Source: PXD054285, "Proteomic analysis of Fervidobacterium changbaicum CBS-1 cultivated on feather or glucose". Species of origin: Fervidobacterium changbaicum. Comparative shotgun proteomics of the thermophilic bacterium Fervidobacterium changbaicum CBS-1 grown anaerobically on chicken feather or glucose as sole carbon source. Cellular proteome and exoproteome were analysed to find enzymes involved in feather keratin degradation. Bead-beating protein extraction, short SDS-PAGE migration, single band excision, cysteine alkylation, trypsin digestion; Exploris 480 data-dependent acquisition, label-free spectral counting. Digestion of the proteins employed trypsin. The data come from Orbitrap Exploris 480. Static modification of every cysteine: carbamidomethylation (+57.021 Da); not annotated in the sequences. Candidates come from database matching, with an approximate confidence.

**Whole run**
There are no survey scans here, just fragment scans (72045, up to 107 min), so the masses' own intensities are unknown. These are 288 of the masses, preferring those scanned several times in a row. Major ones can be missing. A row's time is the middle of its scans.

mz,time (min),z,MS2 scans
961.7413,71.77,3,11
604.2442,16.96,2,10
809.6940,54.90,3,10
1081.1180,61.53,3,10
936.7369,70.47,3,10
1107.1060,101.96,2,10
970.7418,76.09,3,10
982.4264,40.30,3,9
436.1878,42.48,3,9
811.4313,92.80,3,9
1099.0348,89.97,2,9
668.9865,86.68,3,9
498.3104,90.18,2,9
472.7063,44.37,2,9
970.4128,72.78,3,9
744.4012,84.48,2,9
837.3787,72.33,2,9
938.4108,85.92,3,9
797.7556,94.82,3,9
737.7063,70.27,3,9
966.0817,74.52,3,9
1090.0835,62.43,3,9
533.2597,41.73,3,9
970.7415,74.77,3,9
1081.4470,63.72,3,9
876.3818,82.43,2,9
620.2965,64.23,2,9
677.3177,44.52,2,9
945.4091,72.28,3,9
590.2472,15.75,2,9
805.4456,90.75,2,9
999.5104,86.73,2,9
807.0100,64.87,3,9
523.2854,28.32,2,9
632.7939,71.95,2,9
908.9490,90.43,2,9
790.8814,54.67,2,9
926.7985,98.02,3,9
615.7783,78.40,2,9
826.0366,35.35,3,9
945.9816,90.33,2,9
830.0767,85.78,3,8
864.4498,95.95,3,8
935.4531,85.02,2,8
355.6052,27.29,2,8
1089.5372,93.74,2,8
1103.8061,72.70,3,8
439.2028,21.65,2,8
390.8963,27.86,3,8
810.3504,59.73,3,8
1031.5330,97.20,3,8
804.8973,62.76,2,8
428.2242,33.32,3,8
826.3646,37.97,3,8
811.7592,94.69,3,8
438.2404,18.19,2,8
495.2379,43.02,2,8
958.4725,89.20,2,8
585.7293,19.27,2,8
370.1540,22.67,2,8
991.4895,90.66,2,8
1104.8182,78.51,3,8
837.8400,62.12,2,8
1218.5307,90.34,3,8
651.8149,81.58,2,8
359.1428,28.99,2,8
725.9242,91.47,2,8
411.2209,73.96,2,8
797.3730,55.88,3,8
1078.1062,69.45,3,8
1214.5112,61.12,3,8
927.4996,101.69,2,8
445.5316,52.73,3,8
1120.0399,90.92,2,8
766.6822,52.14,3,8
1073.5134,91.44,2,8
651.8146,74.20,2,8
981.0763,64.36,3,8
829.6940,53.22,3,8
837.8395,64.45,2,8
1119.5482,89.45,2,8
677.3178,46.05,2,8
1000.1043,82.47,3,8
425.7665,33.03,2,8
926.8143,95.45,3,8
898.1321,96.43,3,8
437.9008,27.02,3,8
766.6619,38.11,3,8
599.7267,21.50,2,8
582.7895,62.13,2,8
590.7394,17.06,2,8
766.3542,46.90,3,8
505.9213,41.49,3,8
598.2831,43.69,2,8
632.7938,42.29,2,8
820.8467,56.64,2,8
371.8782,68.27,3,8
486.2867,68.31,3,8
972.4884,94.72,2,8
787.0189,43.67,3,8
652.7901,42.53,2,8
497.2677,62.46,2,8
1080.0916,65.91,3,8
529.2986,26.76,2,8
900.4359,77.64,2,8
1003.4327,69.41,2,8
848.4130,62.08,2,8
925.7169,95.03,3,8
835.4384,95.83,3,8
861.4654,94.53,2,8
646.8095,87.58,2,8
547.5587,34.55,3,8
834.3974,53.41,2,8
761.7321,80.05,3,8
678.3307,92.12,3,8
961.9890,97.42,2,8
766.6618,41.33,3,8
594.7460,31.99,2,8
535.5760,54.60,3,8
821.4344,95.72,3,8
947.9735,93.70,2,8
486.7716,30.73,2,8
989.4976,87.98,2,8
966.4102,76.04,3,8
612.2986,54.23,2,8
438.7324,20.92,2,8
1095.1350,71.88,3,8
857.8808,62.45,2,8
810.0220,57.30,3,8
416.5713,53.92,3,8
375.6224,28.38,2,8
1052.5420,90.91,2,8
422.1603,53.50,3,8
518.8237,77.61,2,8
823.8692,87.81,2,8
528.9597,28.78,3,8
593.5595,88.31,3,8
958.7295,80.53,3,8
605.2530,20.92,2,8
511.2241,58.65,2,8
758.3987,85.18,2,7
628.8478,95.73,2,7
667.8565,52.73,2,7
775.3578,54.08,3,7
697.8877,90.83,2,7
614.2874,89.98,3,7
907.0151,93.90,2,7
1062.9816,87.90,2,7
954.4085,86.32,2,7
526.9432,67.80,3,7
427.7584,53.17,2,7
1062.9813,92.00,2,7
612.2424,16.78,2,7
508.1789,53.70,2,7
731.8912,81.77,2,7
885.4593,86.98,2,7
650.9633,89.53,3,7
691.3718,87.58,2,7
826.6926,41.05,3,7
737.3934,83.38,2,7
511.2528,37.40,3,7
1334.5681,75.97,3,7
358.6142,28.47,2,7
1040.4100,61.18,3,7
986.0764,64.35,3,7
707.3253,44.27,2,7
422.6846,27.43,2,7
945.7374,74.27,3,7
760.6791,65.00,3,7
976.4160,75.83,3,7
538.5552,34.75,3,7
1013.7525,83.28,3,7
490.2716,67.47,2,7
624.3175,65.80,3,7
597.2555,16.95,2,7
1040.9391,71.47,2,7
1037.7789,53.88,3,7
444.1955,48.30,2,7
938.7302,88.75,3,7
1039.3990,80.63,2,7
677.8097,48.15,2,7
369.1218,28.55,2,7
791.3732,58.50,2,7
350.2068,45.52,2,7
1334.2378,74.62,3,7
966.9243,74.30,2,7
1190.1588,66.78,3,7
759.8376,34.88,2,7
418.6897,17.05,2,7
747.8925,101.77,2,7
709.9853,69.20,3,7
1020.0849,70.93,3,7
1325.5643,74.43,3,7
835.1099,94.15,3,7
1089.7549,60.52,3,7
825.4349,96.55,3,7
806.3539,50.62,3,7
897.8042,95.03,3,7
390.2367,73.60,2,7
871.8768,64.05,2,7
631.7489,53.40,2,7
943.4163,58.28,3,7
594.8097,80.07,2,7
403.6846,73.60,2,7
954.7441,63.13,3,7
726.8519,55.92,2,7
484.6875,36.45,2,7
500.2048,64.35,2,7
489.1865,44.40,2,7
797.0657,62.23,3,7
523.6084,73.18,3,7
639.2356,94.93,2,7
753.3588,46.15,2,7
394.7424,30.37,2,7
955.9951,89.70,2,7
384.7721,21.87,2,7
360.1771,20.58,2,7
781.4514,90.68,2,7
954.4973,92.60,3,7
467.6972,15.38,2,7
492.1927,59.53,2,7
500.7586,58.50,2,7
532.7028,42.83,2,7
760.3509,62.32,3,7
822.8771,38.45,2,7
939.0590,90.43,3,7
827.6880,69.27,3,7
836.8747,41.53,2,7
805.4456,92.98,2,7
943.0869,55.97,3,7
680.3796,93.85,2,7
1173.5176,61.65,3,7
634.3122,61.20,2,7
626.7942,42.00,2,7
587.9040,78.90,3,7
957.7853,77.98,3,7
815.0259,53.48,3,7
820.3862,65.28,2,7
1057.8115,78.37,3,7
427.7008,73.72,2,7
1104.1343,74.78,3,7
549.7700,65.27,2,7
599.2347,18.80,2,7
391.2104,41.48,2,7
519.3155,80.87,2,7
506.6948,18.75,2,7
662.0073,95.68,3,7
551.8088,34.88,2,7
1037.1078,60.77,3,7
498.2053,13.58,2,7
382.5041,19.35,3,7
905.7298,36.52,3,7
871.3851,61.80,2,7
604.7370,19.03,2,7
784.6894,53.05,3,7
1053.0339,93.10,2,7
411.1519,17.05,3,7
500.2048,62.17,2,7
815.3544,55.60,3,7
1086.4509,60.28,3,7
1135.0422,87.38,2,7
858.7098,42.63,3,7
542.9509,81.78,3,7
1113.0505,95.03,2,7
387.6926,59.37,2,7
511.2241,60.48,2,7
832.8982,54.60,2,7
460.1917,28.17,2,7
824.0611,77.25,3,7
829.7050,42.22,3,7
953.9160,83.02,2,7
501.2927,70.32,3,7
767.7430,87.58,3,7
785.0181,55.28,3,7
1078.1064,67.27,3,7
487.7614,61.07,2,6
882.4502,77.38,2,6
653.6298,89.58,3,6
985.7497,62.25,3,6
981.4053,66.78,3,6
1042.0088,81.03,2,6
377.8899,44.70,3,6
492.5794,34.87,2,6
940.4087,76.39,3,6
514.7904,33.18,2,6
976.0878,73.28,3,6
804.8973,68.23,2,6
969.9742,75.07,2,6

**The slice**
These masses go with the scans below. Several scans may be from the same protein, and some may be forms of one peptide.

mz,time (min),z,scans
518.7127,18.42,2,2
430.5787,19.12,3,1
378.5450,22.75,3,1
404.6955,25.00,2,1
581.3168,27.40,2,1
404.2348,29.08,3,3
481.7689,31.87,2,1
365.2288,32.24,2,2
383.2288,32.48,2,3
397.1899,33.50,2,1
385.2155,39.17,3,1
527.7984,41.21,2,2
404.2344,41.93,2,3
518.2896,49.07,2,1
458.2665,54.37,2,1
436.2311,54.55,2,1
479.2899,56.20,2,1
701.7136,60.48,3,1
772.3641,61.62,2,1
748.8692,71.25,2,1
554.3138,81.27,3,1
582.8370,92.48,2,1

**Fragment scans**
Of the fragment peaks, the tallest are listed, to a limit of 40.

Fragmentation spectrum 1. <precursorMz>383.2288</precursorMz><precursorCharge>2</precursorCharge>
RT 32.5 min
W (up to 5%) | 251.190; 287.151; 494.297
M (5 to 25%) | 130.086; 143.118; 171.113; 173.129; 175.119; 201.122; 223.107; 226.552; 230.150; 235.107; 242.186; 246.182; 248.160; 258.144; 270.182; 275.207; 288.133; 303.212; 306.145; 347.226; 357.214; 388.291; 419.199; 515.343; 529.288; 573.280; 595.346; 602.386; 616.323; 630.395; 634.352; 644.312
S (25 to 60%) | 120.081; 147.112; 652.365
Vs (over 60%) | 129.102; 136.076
Matched peaks: y1 +K = 147.11, y2 +T = 248.16, y3 +V = 347.23, y4 +F = 494.30, y5 +T = 595.35, y6 +G = 652.37, b2 +IG = 171.11, y1-H2O = 129.10, y1-NH3 = 130.09, y2-H2O = 230.15, y6-H2O = 634.35, a2 = 143.12, int. GTF-H2O = 288.13, int. GTF = 306.15, immonium F = 120.08
Rank 1: IGTFVTK (prob. 0.99)
From: Aminotransferase (CBS1_05355, A0ABX5QRW2)

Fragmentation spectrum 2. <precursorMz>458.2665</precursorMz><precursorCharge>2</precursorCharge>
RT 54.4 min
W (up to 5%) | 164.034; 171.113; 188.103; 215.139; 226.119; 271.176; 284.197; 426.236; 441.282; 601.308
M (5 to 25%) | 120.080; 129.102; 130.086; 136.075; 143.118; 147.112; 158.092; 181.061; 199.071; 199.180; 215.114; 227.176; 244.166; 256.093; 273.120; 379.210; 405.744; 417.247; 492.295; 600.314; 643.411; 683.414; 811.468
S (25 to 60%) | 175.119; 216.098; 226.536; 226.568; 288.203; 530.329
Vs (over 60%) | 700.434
Matched peaks: y1 +R = 175.12, y2 +L = 288.20, y3 +E = 417.25, y4 +L = 530.33, y5 +L = 643.41, y6 +G = 700.43, b2 +SQ = 216.10, b3 +G = 273.12, y1-NH3 = 158.09, y2-NH3 = 271.18, y6-NH3 = 683.41, y7-NH3 = 811.47, y7-H2O^2 = 405.74, b2-NH3 = 199.07, b3-NH3 = 256.09, a2 = 188.10, int. GL-CO = 143.12, int. GL = 171.11, int. LL-CO = 199.18, int. LL = 227.18, int. GLL = 284.20
Rank 1: SQGLLELR (prob. 0.99)
From: Aminotransferase (CBS1_05355, A0ABX5QRW2)

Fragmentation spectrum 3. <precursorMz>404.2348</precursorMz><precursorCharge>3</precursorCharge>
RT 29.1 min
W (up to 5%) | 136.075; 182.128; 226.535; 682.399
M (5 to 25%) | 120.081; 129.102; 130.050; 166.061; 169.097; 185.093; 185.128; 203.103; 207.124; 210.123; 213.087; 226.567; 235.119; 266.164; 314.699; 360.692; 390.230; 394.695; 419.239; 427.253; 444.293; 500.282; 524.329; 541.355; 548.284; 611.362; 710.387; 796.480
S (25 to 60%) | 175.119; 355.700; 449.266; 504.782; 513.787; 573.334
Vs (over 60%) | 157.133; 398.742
Matched peaks: y1 +R = 175.12, y4 +PIR = 541.36, y5^2 +S = 314.70, y7 +PA = 796.48, y7^2 = 398.74, y8^2 +T = 449.27, y9^2 +E = 513.79, b2 +AI = 185.13, y4-NH3 = 524.33, y5-NH3 = 611.36, y6-NH3 = 682.40, y7-NH3^2 = 390.23, y9-H2O^2 = 504.78, a2 = 157.13, int. PA = 169.10, int. SP = 185.09
Rank 1: AIETPASPIRR (prob. 0.99)
From: Aminotransferase (CBS1_05355, A0ABX5QRW2)

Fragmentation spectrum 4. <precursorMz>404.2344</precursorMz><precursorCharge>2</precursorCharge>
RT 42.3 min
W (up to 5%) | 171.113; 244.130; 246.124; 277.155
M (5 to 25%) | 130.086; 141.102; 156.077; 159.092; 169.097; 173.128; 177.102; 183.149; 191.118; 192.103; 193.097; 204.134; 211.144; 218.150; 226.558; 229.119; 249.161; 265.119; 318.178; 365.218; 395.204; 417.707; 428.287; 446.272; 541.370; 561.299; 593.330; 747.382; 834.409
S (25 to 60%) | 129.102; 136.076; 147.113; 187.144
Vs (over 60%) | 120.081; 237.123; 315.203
Matched peaks: y1 +K = 147.11, y2 +A = 218.15, y3 +F = 365.22, y5 +VE = 593.33, y1-H2O = 129.10, y1-NH3 = 130.09, a2 = 187.14, immonium F = 120.08
Rank 1: TIVEFAK (prob. 0.70)
From: Aminotransferase (CBS1_05355, A0ABX5QRW2), if the peptide is right
Looks chimeric with: LGGFSWDKNGK, charge 3, m/z 403.54; its peaks: b2 = 171.11, y2 = 204.13, y3 = 318.18, y4 = 446.27, y5 = 561.30, y6 = 747.38, y7 = 834.41

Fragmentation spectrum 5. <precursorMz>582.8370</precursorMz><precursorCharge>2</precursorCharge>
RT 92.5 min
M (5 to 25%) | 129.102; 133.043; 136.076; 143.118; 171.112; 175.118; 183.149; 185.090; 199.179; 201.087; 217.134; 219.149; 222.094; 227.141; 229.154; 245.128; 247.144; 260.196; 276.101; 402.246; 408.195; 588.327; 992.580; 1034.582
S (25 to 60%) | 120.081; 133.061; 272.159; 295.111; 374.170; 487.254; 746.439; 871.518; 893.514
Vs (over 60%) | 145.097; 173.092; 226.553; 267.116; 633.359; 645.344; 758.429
Matched peaks: y2 +LK = 260.20, y5 +PFE = 633.36, y6 +L = 746.44, y7 +F = 893.51, y8 +V = 992.58, b2 +TA = 173.09, b3 +V = 272.16, y1-H2O = 129.10, b7-H2O = 758.43, a2 = 145.10, int. AV-CO = 143.12, int. AV = 171.11, int. PF-CO = 217.13, int. VF-CO = 219.15, int. PF = 245.13, int. VF = 247.14, int. PFE = 374.17, int. LPFE = 487.25, immonium F = 120.08
Rank 1: TAVFLPFELK (prob. 0.99)
From: Alcohol dehydrogenase (CBS1_03110, A0ABX5QR15)

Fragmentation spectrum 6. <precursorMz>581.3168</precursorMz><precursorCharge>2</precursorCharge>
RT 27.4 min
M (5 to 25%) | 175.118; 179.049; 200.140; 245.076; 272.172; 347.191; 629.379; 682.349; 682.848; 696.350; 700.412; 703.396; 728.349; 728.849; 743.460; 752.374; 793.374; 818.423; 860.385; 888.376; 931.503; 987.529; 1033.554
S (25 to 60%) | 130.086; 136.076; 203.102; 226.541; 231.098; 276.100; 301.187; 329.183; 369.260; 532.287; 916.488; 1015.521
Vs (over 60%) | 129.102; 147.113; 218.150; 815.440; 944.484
Matched peaks: y1 +K = 147.11, y2 +A = 218.15, y3 +E = 347.19, y7 = 793.37, b3 +RLV = 369.26, b5 +PY = 629.38, b6 +A = 700.41, b7 +D = 815.44, b8 +E = 944.48, b9 +A = 1015.52, y1-H2O = 129.10, y1-NH3 = 130.09, y2-H2O = 200.14, y3-H2O = 329.18, a8 = 916.49, a9 = 987.53, int. DE = 245.08, immonium Y = 136.08
Rank 1: RLVPYADEAK (prob. 0.99)
From: Aminotransferase (CBS1_05355, A0ABX5QRW2)

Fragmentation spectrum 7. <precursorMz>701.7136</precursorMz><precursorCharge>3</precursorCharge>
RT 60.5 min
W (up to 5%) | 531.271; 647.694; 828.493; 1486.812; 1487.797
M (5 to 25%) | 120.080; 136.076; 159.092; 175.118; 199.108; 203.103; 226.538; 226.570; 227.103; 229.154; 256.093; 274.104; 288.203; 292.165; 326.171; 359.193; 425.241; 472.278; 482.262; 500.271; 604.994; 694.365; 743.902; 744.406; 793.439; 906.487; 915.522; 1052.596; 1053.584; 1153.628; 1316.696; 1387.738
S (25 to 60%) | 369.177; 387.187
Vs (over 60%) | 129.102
Matched peaks: y1 +R = 175.12, y2 +L = 288.20, y7 = 828.49, y8 +S = 915.52, y9 +H = 1052.60, y10 +T = 1153.63, y11 +Y = 1316.70, y12 +A = 1387.74, y12^2 = 694.37, y13 +V = 1486.81, y13^2 = 743.90, y14^2 +V = 793.44, y16^2 +PE = 906.49, b2 +YK = 292.17, int. PEV = 326.17, int. PEVV = 425.24, immonium Y = 136.08, y13^2 13C = 744.41
Rank 1: YKPEVVAYTHSQGLLELR (prob. 0.99)
From: Aminotransferase (CBS1_05355, A0ABX5QRW2)

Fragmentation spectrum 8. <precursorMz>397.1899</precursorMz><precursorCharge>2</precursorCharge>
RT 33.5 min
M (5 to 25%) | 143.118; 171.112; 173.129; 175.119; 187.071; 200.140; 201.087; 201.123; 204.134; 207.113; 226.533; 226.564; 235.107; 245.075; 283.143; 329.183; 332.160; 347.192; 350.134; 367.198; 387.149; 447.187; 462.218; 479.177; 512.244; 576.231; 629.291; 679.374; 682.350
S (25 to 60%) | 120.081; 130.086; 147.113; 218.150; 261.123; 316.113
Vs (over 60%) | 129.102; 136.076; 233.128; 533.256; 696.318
Compared with scan 6, the neutral mass is about 368.25 Da lighter. Recurring here: scan 6's y1, y2 and y3. Shifted by that mass: that scan's b5 to 261.12 (b2 here), b6 to 332.16 (b3 here), b7 to 447.19 (b4 here), b8 to 576.23 (b5 here).
Matched peaks: y1 +K = 147.11, y2 +A = 218.15, y3 +E = 347.19, y4 +D = 462.22, y5 +A = 533.26, y6 +Y = 696.32, b2 +PY = 261.12, b3 +A = 332.16, b4 +D = 447.19, b5 +E = 576.23, y1-H2O = 129.10, y1-NH3 = 130.09, y2-H2O = 200.14, y2-NH3 = 201.12, y3-H2O = 329.18, a2 = 233.13, int. AD = 187.07, int. EA = 201.09, int. YA-CO = 207.11, int. YA = 235.11, int. DE = 245.08, int. ADE = 316.11, int. YAD = 350.13, int. ADEA = 387.15, int. YADE = 479.18, immonium Y = 136.08
Rank 1: PYADEAK (prob. 0.99)
From: Aminotransferase (CBS1_05355, A0ABX5QRW2)

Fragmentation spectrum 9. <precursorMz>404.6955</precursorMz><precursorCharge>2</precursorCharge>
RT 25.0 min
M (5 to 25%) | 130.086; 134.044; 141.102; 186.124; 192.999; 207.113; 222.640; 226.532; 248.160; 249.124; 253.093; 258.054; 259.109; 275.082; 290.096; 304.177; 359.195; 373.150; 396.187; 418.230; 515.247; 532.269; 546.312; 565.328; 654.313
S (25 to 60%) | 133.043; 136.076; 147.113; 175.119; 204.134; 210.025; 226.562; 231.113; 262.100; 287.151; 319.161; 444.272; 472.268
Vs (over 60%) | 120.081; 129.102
Matched peaks: y1 +K = 147.11, y2 +G = 204.13, y3 +D = 319.16, y4 +V = 418.23, y5 +N = 532.27, y1-H2O = 129.10, y1-NH3 = 130.09, y2-H2O = 186.12, y5-NH3 = 515.25, b2-H2O = 259.11, b3-H2O = 373.15, a2 = 249.12, precursor-NH3^2 = 396.19, immonium F = 120.08
Rank 1: EFNVDGK (prob. 0.99)
From: Aminotransferase (CBS1_05355, A0ABX5QRW2)

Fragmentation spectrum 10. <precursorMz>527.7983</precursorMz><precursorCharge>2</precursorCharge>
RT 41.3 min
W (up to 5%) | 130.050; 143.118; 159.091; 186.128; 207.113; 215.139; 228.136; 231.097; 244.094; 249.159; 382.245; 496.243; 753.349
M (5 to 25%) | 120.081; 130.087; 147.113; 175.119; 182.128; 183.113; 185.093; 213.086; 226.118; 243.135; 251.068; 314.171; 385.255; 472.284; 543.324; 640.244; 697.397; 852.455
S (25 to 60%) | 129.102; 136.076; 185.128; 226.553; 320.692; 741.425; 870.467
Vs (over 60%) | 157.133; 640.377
Compared with scan 3, this peptide measures about 156.10 Da lighter. Shared peaks include scan 3's b2 and y1. Moved by the same mass, divided by the ion's charge: scan 3's y4 to 385.26 (y3 here), y7 to 640.38 (y6 here), y7^2 to 320.69 (y6^2 here).
Matched peaks: y1 +R = 175.12, y3 +PI = 385.26, y4 +S = 472.28, y5 +A = 543.32, y6 +P = 640.38, y6^2 = 320.69, y7 +T = 741.43, y8 +E = 870.47, b2 +AI = 185.13, b3 +E = 314.17, y8-H2O = 852.46, a2 = 157.13, int. SP = 185.09, int. ET-H2O = 213.09, int. IE-CO = 215.14, int. ET = 231.10, int. IE = 243.14
Rank 1: AIETPASPIR (prob. 0.99)
From: Aminotransferase (CBS1_05355, A0ABX5QRW2)

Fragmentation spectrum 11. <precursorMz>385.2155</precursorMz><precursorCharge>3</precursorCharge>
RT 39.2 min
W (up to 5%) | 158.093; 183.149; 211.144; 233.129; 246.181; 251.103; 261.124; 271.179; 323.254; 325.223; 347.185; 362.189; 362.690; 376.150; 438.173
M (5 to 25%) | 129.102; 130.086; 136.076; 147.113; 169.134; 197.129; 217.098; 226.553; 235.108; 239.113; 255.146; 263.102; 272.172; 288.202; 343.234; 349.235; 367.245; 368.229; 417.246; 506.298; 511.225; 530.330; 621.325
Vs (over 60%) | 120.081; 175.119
Relative to scan 2, the neutral mass is about 238.11 Da heavier. The peaks in common include scan 2's y1, y2, y3 and y4. Moved by the same mass: that scan's b3 to 511.23 (b5 here).
Matched peaks: y1 +R = 175.12, y2 +L = 288.20, y3 +E = 417.25, y4 +L = 530.33, b2 +TH = 239.11, b5 +SQG = 511.23, y1-NH3 = 158.09, y2-NH3 = 271.18
Rank 1: THSQGLLELR (prob. 0.99)
From: Aminotransferase (CBS1_05355, A0ABX5QRW2)

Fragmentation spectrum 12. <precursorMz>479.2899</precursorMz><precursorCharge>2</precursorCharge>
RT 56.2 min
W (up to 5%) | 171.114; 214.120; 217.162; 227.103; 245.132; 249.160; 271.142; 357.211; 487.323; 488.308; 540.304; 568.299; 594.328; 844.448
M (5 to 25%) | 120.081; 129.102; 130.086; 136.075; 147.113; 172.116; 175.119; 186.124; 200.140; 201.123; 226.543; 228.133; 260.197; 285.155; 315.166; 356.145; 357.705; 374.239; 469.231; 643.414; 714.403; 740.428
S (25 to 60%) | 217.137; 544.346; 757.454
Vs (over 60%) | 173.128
Matched peaks: y1 +K = 147.11, y2 +I = 260.20, y3 +N = 374.24, y4 +L = 487.32, y5 +G = 544.35, y6 +V = 643.41, y7 +N = 757.45, b2 +SL = 201.12, b3 +N = 315.17, y1-H2O = 129.10, y1-NH3 = 130.09, y3-NH3 = 357.21, y7-NH3 = 740.43, a2 = 173.13, int. GL = 171.11, int. NV-CO = 186.12, int. LN-CO = 200.14, int. NV = 214.12, int. LN = 228.13, int. NVG = 271.14, int. GLN = 285.16
Rank 1: SLNVGLNIK (prob. 0.99)
From: Alcohol dehydrogenase (CBS1_03110, A0ABX5QR15)

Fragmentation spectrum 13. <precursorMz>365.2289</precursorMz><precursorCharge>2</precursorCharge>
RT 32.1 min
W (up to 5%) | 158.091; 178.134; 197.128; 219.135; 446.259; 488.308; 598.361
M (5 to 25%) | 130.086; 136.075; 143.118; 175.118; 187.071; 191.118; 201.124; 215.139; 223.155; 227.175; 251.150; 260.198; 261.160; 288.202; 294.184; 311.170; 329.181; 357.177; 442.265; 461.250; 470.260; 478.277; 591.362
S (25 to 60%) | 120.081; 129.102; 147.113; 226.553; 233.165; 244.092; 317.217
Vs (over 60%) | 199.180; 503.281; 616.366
Matched peaks: y1 +K = 147.11, y2 +I = 260.20, y3 +G = 317.22, y4 +E = 446.26, y5 +G = 503.28, y6 +L = 616.37, b2 +IL = 227.18, b5 +GEG = 470.26, y1-H2O = 129.10, y1-NH3 = 130.09, y6-H2O = 598.36, a2 = 199.18, a5 = 442.27, int. GE = 187.07, int. GEG = 244.09, int. LGEG = 357.18
Rank 1: ILGEGIK (prob. 0.99)
From: Aminotransferase (CBS1_05355, A0ABX5QRW2)

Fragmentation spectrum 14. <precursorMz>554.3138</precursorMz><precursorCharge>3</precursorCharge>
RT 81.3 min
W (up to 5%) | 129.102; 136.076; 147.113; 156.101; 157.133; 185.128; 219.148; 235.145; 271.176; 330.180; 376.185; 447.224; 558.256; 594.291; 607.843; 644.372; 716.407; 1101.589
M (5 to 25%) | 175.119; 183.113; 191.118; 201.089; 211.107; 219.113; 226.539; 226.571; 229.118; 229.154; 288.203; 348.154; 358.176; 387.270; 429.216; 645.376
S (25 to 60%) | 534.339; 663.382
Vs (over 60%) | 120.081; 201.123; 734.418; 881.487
Matched peaks: y1 +R = 175.12, y6 = 644.37, y10 = 1101.59, y11^2 +L = 607.84, b2 +IA = 185.13, b3-H2O = 330.18, a2 = 157.13, immonium Y = 136.08
Rank 1: IAYVLEAEKLADAVR (prob. 0.90)
From: Aminotransferase (CBS1_05355, A0ABX5QRW2)
Looks chimeric with: EVFAEFVIR, charge 2, m/z 555.30; its peaks: b2 = 229.12, y2 = 288.20, b3 = 376.19, y3 = 387.27, b4 = 447.22, y4 = 534.34, y5 = 663.38, y6 = 734.42, y7 = 881.49

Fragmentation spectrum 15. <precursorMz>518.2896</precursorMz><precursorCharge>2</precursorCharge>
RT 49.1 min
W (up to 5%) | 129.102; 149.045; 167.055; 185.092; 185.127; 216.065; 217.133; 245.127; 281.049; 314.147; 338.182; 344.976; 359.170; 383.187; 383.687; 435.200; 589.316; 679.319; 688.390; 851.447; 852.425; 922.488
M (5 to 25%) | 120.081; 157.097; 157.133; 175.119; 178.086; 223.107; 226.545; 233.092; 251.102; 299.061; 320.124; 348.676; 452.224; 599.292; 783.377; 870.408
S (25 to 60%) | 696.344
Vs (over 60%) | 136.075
Matched peaks: y5 = 589.32, y6 +V = 688.39, y7 +Y = 851.45, y8 +A = 922.49, b2 +IA = 185.13, y1-H2O = 129.10, a2 = 157.13, immonium Y = 136.08
Rank 1: IAYVLEAEK (prob. 0.99)
From: Aminotransferase (CBS1_05355, A0ABX5QRW2)

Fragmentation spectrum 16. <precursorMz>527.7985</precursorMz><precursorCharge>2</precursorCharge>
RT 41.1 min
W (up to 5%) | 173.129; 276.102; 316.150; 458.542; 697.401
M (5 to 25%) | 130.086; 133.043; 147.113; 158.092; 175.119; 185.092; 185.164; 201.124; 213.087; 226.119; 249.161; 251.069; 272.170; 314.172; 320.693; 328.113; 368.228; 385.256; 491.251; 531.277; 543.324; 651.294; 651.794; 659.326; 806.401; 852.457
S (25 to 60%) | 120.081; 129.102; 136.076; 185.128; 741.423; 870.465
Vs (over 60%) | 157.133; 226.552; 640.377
Same precursor as scan 10 and at about the same time. Shared peaks include scan 10's b3, y1, y3, y5, y6, y6^2, y7 and y8.
Matched peaks: y1 +R = 175.12, y3 +PI = 385.26, y5 +AS = 543.32, y5^2 = 272.17, y6 +P = 640.38, y6^2 = 320.69, y7 +T = 741.42, y8 +E = 870.47, b2 +AI = 185.13, b3 +E = 314.17, y1-NH3 = 158.09, y3-NH3 = 368.23, y8-H2O = 852.46, a2 = 157.13, int. SP = 185.09
Rank 1: AIETPASPIR (prob. 0.99)
From: Aminotransferase (CBS1_05355, A0ABX5QRW2)

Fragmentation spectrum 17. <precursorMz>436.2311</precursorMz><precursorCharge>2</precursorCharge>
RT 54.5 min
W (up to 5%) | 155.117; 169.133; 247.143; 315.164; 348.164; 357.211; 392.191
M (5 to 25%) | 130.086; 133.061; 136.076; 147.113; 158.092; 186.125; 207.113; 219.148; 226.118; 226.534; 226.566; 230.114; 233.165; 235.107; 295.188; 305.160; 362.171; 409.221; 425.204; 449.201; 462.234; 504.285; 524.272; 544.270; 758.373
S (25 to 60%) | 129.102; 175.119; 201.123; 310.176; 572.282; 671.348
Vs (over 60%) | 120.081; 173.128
Matched peaks: y1 +K = 147.11, y2 +Y = 310.18, y3 +D = 425.20, y4 +V = 524.27, y6 +SF = 758.37, b2 +LS = 201.12, y1-H2O = 129.10, y1-NH3 = 130.09, a2 = 173.13, int. SF-CO = 207.11, int. FV-CO = 219.15, int. SF = 235.11, int. FV = 247.14, int. FVD = 362.17, int. SFVD = 449.20, immonium F = 120.08, immonium Y = 136.08
Rank 1: LSFVDYK (prob. 0.99)
From: Alcohol dehydrogenase (CBS1_03110, A0ABX5QR15)

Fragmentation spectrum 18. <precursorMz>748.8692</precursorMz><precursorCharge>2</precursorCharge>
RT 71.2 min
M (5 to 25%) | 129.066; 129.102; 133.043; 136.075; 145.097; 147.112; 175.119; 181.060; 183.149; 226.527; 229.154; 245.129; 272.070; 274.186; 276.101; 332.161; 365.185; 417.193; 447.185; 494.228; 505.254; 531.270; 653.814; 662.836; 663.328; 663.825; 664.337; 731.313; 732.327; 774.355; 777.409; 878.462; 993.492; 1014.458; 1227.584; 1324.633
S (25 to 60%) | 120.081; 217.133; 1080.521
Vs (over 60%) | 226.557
Matched peaks: y1 +K = 147.11, y3 +SM = 365.19, y4 +E = 494.23, y6 +AV = 664.34, y7 +L = 777.41, y8 +T = 878.46, y9 +D = 993.49, y10 +S = 1080.52, y11 +F = 1227.58, y12 +P = 1324.63, y12^2 = 662.84, y1-H2O = 129.10, y12-H2O^2 = 653.81, a2 = 145.10, int. PFS = 332.16, int. PFSD = 447.19, immonium F = 120.08
Rank 1: ATPFSDTLAVESMK (prob. 0.99)
From: Alcohol dehydrogenase (CBS1_03110, A0ABX5QR15)

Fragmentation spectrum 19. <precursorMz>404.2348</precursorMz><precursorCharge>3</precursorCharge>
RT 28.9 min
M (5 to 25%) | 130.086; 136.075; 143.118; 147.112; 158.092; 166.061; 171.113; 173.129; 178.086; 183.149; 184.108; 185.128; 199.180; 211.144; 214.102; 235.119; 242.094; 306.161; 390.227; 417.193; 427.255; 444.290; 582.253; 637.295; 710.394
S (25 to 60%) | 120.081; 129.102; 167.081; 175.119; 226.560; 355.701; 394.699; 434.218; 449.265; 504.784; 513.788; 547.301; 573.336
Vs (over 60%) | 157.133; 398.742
The same precursor as scan 3 and at about the same time. The peaks in common include that scan's b2, y1, y7^2, y8^2 and y9^2.
Matched peaks: y1 +R = 175.12, y7^2 = 398.74, y8^2 +T = 449.27, y9^2 +E = 513.79, b2 +AI = 185.13, y1-NH3 = 158.09, y7-NH3^2 = 390.23, y9-H2O^2 = 504.78, a2 = 157.13
Rank 1: AIETPASPIRR (prob. 0.90)
From: Aminotransferase (CBS1_05355, A0ABX5QRW2)

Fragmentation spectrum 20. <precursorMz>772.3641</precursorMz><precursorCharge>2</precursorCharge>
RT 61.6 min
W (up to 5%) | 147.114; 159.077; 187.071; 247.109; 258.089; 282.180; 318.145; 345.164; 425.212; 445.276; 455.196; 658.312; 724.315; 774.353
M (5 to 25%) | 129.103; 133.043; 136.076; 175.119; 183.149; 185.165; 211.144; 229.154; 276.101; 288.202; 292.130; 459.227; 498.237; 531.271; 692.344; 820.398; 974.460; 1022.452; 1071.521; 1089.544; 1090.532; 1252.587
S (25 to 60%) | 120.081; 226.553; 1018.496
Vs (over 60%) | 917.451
Matched peaks: y1 +R = 175.12, y2 +I = 288.20, y6 = 692.34, y8 +GA = 820.40, y9 +P = 917.45, y9^2 = 459.23, y10 +T = 1018.50, y11 +A = 1089.54, y12 +Y = 1252.59, b3 +SGF = 292.13, b4 +Y = 455.20, y11-H2O = 1071.52, b11-H2O = 1022.45, int. GMS-H2O = 258.09, int. GMS = 276.10, immonium F = 120.08, immonium Y = 136.08
Rank 1: SGFYATPGAGMSEIR (prob. 0.99)
From: Aminotransferase (CBS1_05355, A0ABX5QRW2)

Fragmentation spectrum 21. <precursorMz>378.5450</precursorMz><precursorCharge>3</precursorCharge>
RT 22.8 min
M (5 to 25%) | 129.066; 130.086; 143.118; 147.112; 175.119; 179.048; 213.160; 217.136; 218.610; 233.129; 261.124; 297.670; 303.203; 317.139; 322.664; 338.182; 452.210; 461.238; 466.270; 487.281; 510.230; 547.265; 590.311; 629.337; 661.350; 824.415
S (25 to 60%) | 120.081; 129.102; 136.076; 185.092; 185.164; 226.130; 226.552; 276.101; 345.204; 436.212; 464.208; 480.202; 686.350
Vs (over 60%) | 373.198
Matched peaks: y1 +K = 147.11, y5 = 590.31, y6 +A = 661.35, y7 +Y = 824.42, y8^2 +P = 461.24, b2 +LV = 213.16, y1-H2O = 129.10, y1-NH3 = 130.09, y6-NH3^2 = 322.66, a2 = 185.16, immonium Y = 136.08
Rank 1: LVPYADEAKK (prob. 0.99)
From: Aminotransferase (CBS1_05355, A0ABX5QRW2)

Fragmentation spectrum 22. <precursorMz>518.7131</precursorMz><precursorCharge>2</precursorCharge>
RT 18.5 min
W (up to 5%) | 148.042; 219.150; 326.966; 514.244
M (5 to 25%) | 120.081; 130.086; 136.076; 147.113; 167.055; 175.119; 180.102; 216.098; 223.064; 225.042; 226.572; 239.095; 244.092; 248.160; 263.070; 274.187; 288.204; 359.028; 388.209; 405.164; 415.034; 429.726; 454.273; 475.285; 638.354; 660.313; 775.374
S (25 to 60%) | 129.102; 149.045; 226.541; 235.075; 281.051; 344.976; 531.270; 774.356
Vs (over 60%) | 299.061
Matched peaks: none
Rank 1: unidentified

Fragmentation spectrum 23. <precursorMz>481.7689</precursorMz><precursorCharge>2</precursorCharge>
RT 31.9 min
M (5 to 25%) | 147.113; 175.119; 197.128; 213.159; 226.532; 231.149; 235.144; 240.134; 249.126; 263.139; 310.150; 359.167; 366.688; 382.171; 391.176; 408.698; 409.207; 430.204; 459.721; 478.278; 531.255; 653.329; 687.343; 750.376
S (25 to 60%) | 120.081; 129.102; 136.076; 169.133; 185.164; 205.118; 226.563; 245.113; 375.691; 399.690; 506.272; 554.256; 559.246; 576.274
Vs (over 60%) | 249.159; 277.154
Matched peaks: y2 +PE = 245.11, y3 +H = 382.17, y5 +TA = 554.26, y6 +V = 653.33, y7 +P = 750.38, y7^2 = 375.69, b2 +LV = 213.16, y7-H2O^2 = 366.69, a2 = 185.16, int. TAH = 310.15, int. PVTAH = 506.27
Rank 1: LVPVTAHPE (prob. 0.99)
From: Aminotransferase (CBS1_05355, A0ABX5QRW2)

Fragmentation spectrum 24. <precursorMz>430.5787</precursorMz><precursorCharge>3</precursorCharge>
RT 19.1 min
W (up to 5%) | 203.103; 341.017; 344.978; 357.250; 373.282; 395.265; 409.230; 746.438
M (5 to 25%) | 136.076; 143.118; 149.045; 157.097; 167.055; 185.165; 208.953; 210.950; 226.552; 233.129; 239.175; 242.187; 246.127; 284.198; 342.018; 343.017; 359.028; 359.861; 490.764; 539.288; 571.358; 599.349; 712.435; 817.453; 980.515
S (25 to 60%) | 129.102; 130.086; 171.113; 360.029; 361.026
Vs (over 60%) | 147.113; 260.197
Relative to scan 21, this peptide measures about 156.10 Da heavier. Shifted by that mass, divided by the ion's charge: scan 21's y6 to 817.45 (y7 here), y7 to 980.52 (y8 here), y8^2 to 539.29 (y9^2 here).
Matched peaks: y7 = 817.45, y7^2 = 409.23, y8 +Y = 980.52, y8^2 = 490.76, y9^2 +P = 539.29, y9^3 = 359.86, a2 = 185.17, immonium Y = 136.08
Rank 1: LVPYADEAKKR (prob. 0.90)
From: Aminotransferase (CBS1_05355, A0ABX5QRW2)

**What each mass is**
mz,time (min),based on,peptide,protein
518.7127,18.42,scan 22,unknown,-
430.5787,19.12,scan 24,LVPYADEAKKR,Aminotransferase (A0ABX5QRW2)
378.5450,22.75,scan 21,LVPYADEAKK,Aminotransferase (A0ABX5QRW2)
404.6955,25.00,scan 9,EFNVDGK,Aminotransferase (A0ABX5QRW2)
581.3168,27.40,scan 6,RLVPYADEAK,Aminotransferase (A0ABX5QRW2)
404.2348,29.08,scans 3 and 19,AIETPASPIRR,Aminotransferase (A0ABX5QRW2)
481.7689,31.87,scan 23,LVPVTAHPE,Aminotransferase (A0ABX5QRW2)
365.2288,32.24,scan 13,ILGEGIK,Aminotransferase (A0ABX5QRW2)
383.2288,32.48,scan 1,IGTFVTK,Aminotransferase (A0ABX5QRW2)
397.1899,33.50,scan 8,PYADEAK,Aminotransferase (A0ABX5QRW2)
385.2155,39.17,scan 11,THSQGLLELR,Aminotransferase (A0ABX5QRW2)
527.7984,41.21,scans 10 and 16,AIETPASPIR,Aminotransferase (A0ABX5QRW2)
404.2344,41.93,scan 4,TIVEFAK (uncertain),"Aminotransferase (A0ABX5QRW2), if the peptide is right"
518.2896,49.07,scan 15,IAYVLEAEK,Aminotransferase (A0ABX5QRW2)
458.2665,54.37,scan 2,SQGLLELR,Aminotransferase (A0ABX5QRW2)
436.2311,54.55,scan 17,LSFVDYK,Alcohol dehydrogenase (A0ABX5QR15)
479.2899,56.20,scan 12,SLNVGLNIK,Alcohol dehydrogenase (A0ABX5QR15)
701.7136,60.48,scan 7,YKPEVVAYTHSQGLLELR,Aminotransferase (A0ABX5QRW2)
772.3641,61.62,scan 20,SGFYATPGAGMSEIR,Aminotransferase (A0ABX5QRW2)
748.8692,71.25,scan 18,ATPFSDTLAVESMK,Alcohol dehydrogenase (A0ABX5QR15)
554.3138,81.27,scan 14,IAYVLEAEKLADAVR,Aminotransferase (A0ABX5QRW2)
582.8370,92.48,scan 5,TAVFLPFELK,Alcohol dehydrogenase (A0ABX5QR15)

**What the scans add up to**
- Scans 1, 2, 3, 6, 7, 8, 9, 10, 11, 13, 14, 15, 16, 19, 20, 21, 23 and 24: 16 peptides of Aminotransferase (CBS1_05355, A0ABX5QRW2). These scans cover residues 9-30, 57-74, 138-146, 246-252, 343-349 and 357-393 of its 399 residues. Scan 4 may belong here too.
- Scans 5, 12, 17 and 18: 4 peptides of Alcohol dehydrogenase (CBS1_03110, A0ABX5QR15). These scans cover residues 162-168, 198-211, 271-280 and 307-315 of its 359 residues.